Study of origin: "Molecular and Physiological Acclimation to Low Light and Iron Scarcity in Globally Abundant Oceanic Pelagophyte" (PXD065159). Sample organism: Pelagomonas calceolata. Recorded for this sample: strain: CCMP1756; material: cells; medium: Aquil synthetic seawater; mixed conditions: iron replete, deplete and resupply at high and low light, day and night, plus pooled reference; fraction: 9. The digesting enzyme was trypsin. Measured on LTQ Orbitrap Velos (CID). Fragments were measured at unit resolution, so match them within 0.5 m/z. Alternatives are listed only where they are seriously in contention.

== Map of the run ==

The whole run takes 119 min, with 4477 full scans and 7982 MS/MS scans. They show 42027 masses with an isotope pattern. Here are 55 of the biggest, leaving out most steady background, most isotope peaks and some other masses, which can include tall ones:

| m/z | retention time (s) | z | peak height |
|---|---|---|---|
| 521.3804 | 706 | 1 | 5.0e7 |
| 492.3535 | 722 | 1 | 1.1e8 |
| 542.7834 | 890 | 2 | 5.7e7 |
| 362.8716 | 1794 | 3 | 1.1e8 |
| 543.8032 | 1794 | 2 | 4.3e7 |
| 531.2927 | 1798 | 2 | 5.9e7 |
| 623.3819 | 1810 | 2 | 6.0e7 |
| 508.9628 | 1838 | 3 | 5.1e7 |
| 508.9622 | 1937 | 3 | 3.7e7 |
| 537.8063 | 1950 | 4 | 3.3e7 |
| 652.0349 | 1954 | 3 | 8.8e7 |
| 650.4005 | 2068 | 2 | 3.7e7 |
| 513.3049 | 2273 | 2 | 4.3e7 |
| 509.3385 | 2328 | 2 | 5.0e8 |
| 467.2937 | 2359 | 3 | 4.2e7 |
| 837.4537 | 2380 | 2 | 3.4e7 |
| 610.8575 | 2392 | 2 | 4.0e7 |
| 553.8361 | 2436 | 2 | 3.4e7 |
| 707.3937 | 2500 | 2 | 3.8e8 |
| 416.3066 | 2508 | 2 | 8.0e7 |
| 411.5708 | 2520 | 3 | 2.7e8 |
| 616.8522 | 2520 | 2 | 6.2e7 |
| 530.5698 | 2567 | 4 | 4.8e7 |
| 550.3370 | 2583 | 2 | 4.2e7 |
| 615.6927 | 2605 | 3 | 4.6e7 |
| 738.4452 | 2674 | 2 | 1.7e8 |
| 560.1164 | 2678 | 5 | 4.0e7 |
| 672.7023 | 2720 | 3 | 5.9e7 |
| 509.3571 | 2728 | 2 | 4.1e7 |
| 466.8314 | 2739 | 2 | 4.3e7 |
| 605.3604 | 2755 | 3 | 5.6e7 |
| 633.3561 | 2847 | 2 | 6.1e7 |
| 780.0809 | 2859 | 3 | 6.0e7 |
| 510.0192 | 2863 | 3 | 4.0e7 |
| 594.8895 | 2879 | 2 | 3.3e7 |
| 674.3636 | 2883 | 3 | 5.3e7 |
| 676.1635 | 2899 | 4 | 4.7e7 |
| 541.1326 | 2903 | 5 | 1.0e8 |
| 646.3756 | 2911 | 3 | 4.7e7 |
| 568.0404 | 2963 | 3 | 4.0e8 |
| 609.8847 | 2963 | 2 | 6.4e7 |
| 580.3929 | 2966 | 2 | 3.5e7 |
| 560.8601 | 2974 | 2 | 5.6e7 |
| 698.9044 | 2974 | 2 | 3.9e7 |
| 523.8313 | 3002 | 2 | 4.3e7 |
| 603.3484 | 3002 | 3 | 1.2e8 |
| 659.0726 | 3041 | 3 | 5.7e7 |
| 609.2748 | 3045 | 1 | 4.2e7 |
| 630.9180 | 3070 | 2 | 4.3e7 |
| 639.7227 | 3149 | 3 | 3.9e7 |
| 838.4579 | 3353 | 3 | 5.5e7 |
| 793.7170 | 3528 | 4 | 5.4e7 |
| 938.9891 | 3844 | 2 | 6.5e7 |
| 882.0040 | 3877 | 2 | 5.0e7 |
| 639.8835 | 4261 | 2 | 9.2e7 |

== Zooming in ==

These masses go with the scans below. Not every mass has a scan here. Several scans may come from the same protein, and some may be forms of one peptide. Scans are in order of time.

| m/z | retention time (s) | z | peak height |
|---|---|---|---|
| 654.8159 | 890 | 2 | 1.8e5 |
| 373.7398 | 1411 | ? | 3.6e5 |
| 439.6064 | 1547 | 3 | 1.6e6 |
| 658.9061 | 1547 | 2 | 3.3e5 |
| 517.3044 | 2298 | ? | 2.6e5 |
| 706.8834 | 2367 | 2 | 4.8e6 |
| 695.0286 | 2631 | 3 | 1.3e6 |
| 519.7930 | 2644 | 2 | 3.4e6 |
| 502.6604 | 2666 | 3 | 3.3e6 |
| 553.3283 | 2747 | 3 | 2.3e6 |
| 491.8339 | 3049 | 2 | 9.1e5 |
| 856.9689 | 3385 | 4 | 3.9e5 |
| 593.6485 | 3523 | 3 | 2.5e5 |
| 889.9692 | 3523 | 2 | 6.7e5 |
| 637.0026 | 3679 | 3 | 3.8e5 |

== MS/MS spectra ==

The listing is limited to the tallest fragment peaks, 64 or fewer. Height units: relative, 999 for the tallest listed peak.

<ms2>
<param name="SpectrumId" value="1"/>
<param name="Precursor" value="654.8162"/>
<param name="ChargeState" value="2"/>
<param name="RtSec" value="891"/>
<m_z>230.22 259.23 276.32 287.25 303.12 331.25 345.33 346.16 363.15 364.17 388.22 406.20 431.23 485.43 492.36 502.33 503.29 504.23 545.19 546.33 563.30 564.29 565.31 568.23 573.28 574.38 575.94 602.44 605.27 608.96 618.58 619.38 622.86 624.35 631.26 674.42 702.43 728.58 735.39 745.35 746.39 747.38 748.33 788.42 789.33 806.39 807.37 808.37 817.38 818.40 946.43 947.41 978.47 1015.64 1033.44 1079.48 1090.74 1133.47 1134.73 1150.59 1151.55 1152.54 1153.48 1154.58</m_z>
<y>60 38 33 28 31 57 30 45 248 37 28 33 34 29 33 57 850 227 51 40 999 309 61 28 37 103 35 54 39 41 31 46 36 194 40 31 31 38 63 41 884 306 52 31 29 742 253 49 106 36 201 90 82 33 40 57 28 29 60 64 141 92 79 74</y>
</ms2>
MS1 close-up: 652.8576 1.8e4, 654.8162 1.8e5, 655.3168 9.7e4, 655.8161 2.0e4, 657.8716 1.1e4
Top hit: (+229.16)-TGDAGDAESTR [0.99]
Source protein: AAA+ ATPase domain-containing protein (PECAL_5P16790, A0A8J2SXL4)
Interpreted peaks:
* 259.23 = y2-NH3
* 276.32 = y2
* 331.25 = b1
* 346.16 = y3-NH3
* 363.15 = y3
* 364.17 = y3 isotope
* 388.22 = b2
* 492.36 = y4
* 503.29 = b3
* 504.23 = b3 isotope
* 545.19 = y5-H2O
* 563.30 = y5
* 564.29 = y5 isotope
* 574.38 = b4
* 631.26 = b5
* 735.39 = y7
* 746.39 = b6
* 747.38 = b6 isotope
* 788.42 = y8-H2O
* 806.39 = y8
* 807.37 = y8 isotope
* 817.38 = b7
* 818.40 = b7 isotope
* 946.43 = b8
* 947.41 = b8 isotope
* 978.47 = y10
* 1033.44 = b9

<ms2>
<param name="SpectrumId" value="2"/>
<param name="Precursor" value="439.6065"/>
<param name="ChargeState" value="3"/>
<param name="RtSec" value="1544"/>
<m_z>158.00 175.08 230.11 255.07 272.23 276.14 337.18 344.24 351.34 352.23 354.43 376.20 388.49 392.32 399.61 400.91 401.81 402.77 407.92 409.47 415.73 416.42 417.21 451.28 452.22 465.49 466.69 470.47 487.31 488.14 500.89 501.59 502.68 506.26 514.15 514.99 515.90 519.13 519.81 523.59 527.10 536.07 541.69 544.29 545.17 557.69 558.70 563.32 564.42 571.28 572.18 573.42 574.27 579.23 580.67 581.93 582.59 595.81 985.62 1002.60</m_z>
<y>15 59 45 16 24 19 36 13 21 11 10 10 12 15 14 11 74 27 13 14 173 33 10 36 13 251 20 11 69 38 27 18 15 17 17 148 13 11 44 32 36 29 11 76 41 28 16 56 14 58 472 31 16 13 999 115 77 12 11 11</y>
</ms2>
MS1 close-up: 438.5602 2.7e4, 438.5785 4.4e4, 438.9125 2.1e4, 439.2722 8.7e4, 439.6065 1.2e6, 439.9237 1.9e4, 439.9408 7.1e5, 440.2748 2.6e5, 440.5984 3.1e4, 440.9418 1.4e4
Top hit: (+229.16)-NK(+229.16)EVVNR [0.99]
Source protein: asparagine--tRNA ligase (PECAL_2P32310, A0A8J2SLQ1)
Interpreted peaks:
* 175.08 = y1
* 272.23 = y2-NH3
* 351.34 = b2++
* 415.73 = b3++
* 465.49 = b4++
* 514.99 = b5++
* 572.18 = b6++

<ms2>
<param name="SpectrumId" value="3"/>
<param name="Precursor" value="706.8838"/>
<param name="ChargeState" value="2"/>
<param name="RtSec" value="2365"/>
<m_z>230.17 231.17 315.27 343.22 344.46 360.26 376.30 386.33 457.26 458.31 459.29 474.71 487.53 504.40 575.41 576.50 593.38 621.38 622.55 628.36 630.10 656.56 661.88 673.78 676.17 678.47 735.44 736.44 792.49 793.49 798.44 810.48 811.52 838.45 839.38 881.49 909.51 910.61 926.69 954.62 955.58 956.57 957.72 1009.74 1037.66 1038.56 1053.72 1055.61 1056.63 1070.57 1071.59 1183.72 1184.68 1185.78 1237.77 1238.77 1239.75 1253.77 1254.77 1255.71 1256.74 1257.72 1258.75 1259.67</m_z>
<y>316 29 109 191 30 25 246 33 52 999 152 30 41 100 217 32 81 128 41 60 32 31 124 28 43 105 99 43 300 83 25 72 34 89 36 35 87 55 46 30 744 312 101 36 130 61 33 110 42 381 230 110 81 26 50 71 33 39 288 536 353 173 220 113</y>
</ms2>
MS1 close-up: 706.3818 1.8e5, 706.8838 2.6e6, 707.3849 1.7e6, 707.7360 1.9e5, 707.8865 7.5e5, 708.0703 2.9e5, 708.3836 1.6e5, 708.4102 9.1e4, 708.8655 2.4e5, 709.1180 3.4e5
Top hit: (+229.16)-IDYGC(+57.02)AQK(+229.16) [0.99]
Source protein: glutamate-1-semialdehyde 2,1-aminomutase (PECAL_2P07210, A0A8J2WTI9)
Interpreted peaks:
* 315.27 = a1
* 343.22 = b1
* 376.30 = y1
* 458.31 = b2
* 459.29 = b2 isotope
* 504.40 = y2
* 575.41 = y3
* 576.50 = y3 isotope
* 593.38 = a3
* 621.38 = b3
* 622.55 = b3 isotope
* 678.47 = b4
* 735.44 = y4
* 736.44 = y4 isotope
* 792.49 = y5
* 793.49 = y5 isotope
* 810.48 = a5
* 838.45 = b5
* 839.38 = b5 isotope
* 881.49 = a6
* 909.51 = b6
* 910.61 = b6 isotope
* 955.58 = y6
* 956.57 = y6 isotope
* 1037.66 = b7
* 1038.56 = b7 isotope
* 1070.57 = y7
* 1071.59 = y7 isotope

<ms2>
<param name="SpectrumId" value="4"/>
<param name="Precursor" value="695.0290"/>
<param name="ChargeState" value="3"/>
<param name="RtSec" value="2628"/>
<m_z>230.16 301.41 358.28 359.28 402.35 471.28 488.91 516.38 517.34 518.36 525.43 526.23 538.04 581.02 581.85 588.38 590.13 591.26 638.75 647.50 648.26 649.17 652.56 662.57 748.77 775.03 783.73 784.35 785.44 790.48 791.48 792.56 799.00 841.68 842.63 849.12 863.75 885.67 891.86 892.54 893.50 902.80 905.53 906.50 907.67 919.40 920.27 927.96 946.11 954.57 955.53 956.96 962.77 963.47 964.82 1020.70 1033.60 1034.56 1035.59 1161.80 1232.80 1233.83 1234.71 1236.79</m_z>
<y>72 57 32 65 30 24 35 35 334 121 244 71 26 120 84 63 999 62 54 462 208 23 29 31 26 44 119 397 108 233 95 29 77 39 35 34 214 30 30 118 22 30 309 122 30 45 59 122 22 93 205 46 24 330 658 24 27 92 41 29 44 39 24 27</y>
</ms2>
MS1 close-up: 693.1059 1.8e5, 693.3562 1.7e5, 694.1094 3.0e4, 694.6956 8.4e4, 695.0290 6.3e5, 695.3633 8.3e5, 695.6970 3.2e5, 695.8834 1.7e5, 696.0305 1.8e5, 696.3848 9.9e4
Top hit: (+229.16)-ATDASDDEFGK(+229.16)ELAR [0.99]
Source protein: C3H1-type domain-containing protein (PECAL_2P24110, A0A8J2SEV7)
Interpreted peaks:
* 301.41 = b1
* 359.28 = y3
* 402.35 = b2
* 517.34 = b3
* 518.36 = b3 isotope
* 525.43 = y7++
* 581.02 = y8-H2O++
* 588.38 = b4
* 590.13 = y8++
* 647.50 = y9++
* 748.77 = y11++
* 784.35 = y12++
* 790.48 = b6
* 791.48 = b6 isotope
* 841.68 = y13++
* 885.67 = y6-NH3
* 902.80 = y6
* 905.53 = b7
* 906.50 = b7 isotope
* 1034.56 = b8
* 1035.59 = b8 isotope

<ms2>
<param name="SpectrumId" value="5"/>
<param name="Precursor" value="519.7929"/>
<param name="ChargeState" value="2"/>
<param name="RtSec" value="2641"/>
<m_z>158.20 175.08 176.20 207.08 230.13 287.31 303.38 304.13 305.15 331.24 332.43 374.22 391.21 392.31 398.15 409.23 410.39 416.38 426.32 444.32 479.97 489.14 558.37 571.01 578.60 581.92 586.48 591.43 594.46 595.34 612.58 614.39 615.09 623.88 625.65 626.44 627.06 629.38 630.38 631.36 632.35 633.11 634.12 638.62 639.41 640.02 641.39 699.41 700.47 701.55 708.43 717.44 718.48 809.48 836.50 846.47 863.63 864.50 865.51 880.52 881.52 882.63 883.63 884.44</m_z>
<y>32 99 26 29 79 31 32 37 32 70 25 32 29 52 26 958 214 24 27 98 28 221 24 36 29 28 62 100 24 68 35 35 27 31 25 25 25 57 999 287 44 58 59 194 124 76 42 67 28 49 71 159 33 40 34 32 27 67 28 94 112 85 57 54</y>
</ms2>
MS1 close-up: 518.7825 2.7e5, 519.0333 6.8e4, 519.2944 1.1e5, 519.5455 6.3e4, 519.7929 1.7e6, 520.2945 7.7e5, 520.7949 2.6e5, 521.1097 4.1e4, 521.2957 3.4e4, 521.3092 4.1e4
Top hit: (+229.16)-TIADSFR [0.90] / (+229.16)-TLADSFR [0.05]
The sequence fits with Ile and with Leu.
Source protein: PsbP C-terminal domain-containing protein (PECAL_3P17820, A0A8J2WX03)
Interpreted peaks (top candidate):
* 158.20 = y1-NH3
* 175.08 = y1
* 331.24 = b1
* 391.21 = y3-H2O
* 392.31 = y3-NH3
* 409.23 = y3
* 410.39 = y3 isotope
* 416.38 = a2
* 426.32 = b2-H2O
* 444.32 = b2
* 595.34 = y5
* 630.38 = b4
* 631.36 = b4 isotope
* 699.41 = b5-H2O
* 700.47 = b5-H2O isotope
* 708.43 = y6
* 717.44 = b5
* 718.48 = b5 isotope
* 836.50 = a6
* 846.47 = b6-H2O
* 864.50 = b6
* 865.51 = b6 isotope

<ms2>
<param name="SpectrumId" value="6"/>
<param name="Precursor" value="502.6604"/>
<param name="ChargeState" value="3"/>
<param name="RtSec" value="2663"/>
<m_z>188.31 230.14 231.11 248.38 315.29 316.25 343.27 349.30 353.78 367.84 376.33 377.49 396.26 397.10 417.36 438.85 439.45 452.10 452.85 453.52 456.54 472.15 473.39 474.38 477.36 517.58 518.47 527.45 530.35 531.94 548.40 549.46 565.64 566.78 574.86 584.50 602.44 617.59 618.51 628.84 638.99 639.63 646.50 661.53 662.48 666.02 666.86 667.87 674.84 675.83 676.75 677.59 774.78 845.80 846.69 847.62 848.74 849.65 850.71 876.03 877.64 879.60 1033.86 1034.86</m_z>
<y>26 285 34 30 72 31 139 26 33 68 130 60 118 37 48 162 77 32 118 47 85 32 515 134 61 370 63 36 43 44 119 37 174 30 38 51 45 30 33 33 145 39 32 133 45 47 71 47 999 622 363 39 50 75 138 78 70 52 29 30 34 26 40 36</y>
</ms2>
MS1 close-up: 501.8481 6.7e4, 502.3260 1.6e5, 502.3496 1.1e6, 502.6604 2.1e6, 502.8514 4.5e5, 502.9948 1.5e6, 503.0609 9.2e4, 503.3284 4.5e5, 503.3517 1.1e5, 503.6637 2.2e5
Top hit: (+229.16)-FK(+229.16)GLEPK(+229.16) [0.99]
Source protein: PsbP C-terminal domain-containing protein (PECAL_3P17820, A0A8J2WX03)
Interpreted peaks:
* 376.33 = y1
* 396.26 = b3++
* 452.85 = b4++
* 473.39 = y2
* 474.38 = y2 isotope
* 517.58 = b5++
* 565.64 = y6++
* 602.44 = y3

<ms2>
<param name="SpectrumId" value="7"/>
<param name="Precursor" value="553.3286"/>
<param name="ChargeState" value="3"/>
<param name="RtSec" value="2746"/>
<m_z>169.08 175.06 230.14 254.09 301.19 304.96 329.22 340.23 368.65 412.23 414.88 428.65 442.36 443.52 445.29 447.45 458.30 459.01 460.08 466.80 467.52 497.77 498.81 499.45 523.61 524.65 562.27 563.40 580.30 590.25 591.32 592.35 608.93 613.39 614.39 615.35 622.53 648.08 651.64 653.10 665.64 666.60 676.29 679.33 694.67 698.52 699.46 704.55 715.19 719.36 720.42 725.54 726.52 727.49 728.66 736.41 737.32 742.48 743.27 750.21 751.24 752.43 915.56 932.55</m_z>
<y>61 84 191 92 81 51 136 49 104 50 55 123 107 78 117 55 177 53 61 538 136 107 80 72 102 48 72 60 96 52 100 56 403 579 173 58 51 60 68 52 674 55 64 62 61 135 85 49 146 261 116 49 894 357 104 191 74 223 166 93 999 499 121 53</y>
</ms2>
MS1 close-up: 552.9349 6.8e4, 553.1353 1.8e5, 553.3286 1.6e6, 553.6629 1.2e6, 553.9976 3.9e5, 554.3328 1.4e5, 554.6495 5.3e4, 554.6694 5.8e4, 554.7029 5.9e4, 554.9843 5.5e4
Top hit: (+229.16)-VIGGGLPVGAYGGRR [0.99]
Source protein: glutamate-1-semialdehyde 2,1-aminomutase (PECAL_2P07210, A0A8J2WTI9)
Interpreted peaks:
* 175.06 = y1
* 301.19 = a1
* 329.22 = b1
* 340.23 = y6++
* 368.65 = y7++ or y11+++
* 412.23 = b7++
* 442.36 = b2
* 445.29 = y4
* 466.80 = y9++
* 499.45 = b3
* 523.61 = y10++
* 580.30 = y12++
* 591.32 = y5-NH3
* 608.93 = y13++
* 613.39 = b5
* 614.39 = b5 isotope
* 665.64 = y14++
* 679.33 = y6
* 698.52 = a6
* 719.36 = y7-NH3
* 720.42 = y7-NH3 isotope
* 726.52 = b6
* 727.49 = b6 isotope
* 736.41 = y7
* 737.32 = y7 isotope
* 742.48 = b14++
* 932.55 = y9

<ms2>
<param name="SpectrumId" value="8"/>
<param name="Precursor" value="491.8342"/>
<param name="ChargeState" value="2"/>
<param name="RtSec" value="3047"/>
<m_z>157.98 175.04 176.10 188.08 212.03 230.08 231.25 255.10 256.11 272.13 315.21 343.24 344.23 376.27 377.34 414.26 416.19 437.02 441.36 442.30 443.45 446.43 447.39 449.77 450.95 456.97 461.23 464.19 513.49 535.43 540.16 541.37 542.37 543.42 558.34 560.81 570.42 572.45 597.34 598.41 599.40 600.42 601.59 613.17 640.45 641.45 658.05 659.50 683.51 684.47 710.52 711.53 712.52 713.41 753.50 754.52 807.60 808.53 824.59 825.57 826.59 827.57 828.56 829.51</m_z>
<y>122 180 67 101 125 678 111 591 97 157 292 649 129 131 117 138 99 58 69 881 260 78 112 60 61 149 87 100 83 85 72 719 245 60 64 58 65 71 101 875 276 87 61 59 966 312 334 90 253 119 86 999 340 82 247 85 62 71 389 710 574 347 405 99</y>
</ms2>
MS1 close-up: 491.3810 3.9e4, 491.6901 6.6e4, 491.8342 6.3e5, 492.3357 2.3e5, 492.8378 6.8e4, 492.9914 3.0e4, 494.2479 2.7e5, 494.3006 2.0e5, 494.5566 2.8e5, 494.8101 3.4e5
Top hit: (+229.16)-LVVGLPR [0.98]
Source protein: C3H1-type domain-containing protein (PECAL_2P24110, A0A8J2SEV7)
Interpreted peaks:
* 175.04 = y1
* 272.13 = y2
* 315.21 = a1
* 343.24 = b1
* 414.26 = a2
* 442.30 = y4 or b2
* 513.49 = a3
* 541.37 = y5 or b3
* 570.42 = a4
* 598.41 = b4
* 599.40 = b4 isotope
* 640.45 = y6
* 641.45 = y6 isotope
* 683.51 = a5
* 711.53 = b5
* 712.52 = b5 isotope
* 808.53 = b6

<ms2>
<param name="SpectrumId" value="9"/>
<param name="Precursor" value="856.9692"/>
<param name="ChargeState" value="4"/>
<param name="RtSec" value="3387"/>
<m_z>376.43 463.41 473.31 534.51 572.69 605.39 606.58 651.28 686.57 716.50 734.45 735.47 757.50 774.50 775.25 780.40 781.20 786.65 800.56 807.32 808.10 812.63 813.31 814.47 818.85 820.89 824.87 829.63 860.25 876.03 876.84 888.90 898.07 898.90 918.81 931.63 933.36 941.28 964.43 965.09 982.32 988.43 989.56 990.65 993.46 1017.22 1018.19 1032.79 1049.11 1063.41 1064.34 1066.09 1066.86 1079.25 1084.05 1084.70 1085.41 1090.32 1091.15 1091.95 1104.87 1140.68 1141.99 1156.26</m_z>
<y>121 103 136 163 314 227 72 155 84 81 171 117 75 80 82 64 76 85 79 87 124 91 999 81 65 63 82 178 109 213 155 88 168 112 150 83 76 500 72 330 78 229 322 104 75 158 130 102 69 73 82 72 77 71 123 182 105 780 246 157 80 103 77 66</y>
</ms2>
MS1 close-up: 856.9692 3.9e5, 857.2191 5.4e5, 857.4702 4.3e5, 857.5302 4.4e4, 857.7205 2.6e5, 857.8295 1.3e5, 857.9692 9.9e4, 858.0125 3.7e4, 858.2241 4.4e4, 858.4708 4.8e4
Top hit: (+229.16)-TGIQSLREGEFTSDNVK(+229.16)DAALEAASK(+229.16) [0.99]
Source protein: ENTH domain-containing protein (PCAL00307_LOCUS8339, A0A7S3ZSW3)
Interpreted peaks:
* 376.43 = y1
* 463.41 = y2
* 534.51 = y3
* 605.39 = y4
* 606.58 = y4 isotope
* 651.28 = b10++
* 716.50 = b5
* 734.45 = y5
* 775.25 = b12++
* 781.20 = y11++
* 812.63 = b6-NH3
* 818.85 = b13++
* 829.63 = b6
* 876.03 = b14++
* 918.81 = y7
* 941.28 = b22+++
* 989.56 = y8 or y15++
* 1063.41 = y16++
* 1104.87 = y9
* 1156.26 = y18++

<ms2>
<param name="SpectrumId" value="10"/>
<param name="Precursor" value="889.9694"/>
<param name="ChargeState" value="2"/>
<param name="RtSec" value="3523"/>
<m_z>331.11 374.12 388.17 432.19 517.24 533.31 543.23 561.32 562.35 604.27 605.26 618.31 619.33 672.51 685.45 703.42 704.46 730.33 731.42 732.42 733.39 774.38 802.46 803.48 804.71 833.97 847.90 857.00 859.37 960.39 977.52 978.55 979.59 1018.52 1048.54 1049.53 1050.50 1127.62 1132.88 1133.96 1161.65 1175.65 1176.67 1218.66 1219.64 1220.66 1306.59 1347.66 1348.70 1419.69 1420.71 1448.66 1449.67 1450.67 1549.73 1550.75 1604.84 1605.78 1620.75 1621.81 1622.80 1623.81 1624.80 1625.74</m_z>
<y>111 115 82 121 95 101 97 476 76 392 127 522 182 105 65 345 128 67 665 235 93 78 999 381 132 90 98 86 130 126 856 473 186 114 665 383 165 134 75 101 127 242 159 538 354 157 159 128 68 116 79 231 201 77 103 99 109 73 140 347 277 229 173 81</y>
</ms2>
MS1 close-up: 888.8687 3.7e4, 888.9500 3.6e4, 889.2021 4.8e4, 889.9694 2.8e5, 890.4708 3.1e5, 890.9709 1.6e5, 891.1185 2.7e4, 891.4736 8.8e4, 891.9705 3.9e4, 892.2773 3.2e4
Top hit: (+229.16)-TTEGIAPFEMIGQR [0.99]
Source protein: a variant or close relative of AAA+ ATPase domain-containing protein (PECAL_5P16790, A0A8J2SXL4)
Interpreted peaks:
* 331.11 = b1
* 432.19 = b2
* 533.31 = a3
* 543.23 = b3-H2O
* 561.32 = b3
* 562.35 = b3 isotope
* 604.27 = y5
* 605.26 = y5 isotope
* 618.31 = b4
* 619.33 = b4 isotope
* 703.42 = a5
* 731.42 = b5
* 732.42 = b5 isotope
* 733.39 = y6
* 774.38 = a6
* 802.46 = b6
* 803.48 = b6 isotope
* 960.39 = y8-NH3
* 977.52 = y8
* 978.55 = y8 isotope
* 1048.54 = y9
* 1049.53 = y9 isotope
* 1161.65 = y10
* 1175.65 = b9
* 1176.67 = b9 isotope
* 1218.66 = y11
* 1219.64 = y11 isotope
* 1306.59 = b10
* 1347.66 = y12
* 1348.70 = y12 isotope
* 1419.69 = b11
* 1420.71 = b11 isotope
* 1448.66 = y13
* 1449.67 = y13 isotope
* 1604.84 = b13
* 1605.78 = b13 isotope

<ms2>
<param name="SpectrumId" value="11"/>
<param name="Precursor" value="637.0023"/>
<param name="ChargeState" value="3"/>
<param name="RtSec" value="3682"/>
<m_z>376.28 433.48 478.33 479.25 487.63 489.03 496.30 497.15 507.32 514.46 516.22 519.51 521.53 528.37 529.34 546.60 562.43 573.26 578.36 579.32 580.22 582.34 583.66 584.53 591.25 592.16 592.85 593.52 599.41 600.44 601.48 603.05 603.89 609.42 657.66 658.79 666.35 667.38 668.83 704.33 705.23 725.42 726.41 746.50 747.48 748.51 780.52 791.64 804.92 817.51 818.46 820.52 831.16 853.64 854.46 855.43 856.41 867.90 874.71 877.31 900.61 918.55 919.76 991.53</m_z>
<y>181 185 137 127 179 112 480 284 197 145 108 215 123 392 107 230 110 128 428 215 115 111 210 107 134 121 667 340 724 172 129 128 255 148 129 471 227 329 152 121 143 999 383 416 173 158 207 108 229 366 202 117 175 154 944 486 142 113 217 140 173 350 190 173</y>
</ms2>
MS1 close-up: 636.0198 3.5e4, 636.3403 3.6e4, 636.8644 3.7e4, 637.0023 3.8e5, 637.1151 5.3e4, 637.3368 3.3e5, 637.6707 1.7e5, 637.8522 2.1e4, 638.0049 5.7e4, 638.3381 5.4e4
Top hit: (+229.16)-NALAFATHEFFQQR [0.99]
Source protein: asparagine--tRNA ligase (PECAL_2P32310, A0A8J2SLQ1)
Interpreted peaks:
* 496.30 = y7++
* 528.37 = b3 or b8++
* 578.36 = y4
* 579.32 = y4 isotope
* 582.34 = y9++ or b4-NH3
* 592.85 = b9++
* 599.41 = b4
* 600.44 = b4 isotope
* 666.35 = b10++
* 725.42 = y5
* 726.41 = y5 isotope
* 746.50 = b5
* 747.48 = b5 isotope
* 817.51 = b6
* 818.46 = b6 isotope
* 854.46 = y6
* 855.43 = y6 isotope
* 867.90 = b13++
* 918.55 = b7
* 991.53 = y7

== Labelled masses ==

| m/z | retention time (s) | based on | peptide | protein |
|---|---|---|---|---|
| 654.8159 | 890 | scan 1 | (+229.16)-TGDAGDAESTR | AAA+ ATPase domain-containing protein (A0A8J2SXL4) |
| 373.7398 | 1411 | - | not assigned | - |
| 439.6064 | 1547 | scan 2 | (+229.16)-NK(+229.16)EVVNR | asparagine--tRNA ligase (A0A8J2SLQ1) |
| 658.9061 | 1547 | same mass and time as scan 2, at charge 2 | (+229.16)-NK(+229.16)EVVNR | asparagine--tRNA ligase (A0A8J2SLQ1) |
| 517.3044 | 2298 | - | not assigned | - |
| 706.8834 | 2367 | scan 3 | (+229.16)-IDYGC(+57.02)AQK(+229.16) | glutamate-1-semialdehyde 2,1-aminomutase (A0A8J2WTI9) |
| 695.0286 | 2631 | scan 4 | (+229.16)-ATDASDDEFGK(+229.16)ELAR | C3H1-type domain-containing protein (A0A8J2SEV7) |
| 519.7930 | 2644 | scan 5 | (+229.16)-TIADSFR | PsbP C-terminal domain-containing protein (A0A8J2WX03) |
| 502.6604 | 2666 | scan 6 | (+229.16)-FK(+229.16)GLEPK(+229.16) | PsbP C-terminal domain-containing protein (A0A8J2WX03) |
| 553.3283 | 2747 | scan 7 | (+229.16)-VIGGGLPVGAYGGRR | glutamate-1-semialdehyde 2,1-aminomutase (A0A8J2WTI9) |
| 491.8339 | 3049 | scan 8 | (+229.16)-LVVGLPR | C3H1-type domain-containing protein (A0A8J2SEV7) |
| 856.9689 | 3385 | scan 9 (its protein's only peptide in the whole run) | (+229.16)-TGIQSLREGEFTSDNVK(+229.16)DAALEAASK(+229.16) | ENTH domain-containing protein (A0A7S3ZSW3) (rests on one peptide) |
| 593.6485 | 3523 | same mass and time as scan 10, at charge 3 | (+229.16)-TTEGIAPFEMIGQR | a variant or close relative of AAA+ ATPase domain-containing protein (A0A8J2SXL4) |
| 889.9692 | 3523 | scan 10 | (+229.16)-TTEGIAPFEMIGQR | a variant or close relative of AAA+ ATPase domain-containing protein (A0A8J2SXL4) |
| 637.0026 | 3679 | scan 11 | (+229.16)-NALAFATHEFFQQR | asparagine--tRNA ligase (A0A8J2SLQ1) |

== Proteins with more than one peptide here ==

- Scans 1 and 10: 2 peptides of AAA+ ATPase domain-containing protein (PECAL_5P16790, A0A8J2SXL4) or of its close relatives.
- Scans 2 and 11: 2 peptides of asparagine--tRNA ligase (PECAL_2P32310, A0A8J2SLQ1). These scans cover residues 136-142 and 416-429 of its 750 residues.
- Scans 3 and 7: 2 peptides of glutamate-1-semialdehyde 2,1-aminomutase (PECAL_2P07210, A0A8J2WTI9). These scans cover residues 272-279 and 293-307 of its 452 residues.
- Scans 4 and 8: 2 peptides of C3H1-type domain-containing protein (PECAL_2P24110, A0A8J2SEV7). These scans cover residues 420-434 and 498-504 of its 744 residues.
- Scans 5 and 6: 2 peptides of PsbP C-terminal domain-containing protein (PECAL_3P17820, A0A8J2WX03). These scans cover residues 209-215 and 218-224 of its 241 residues.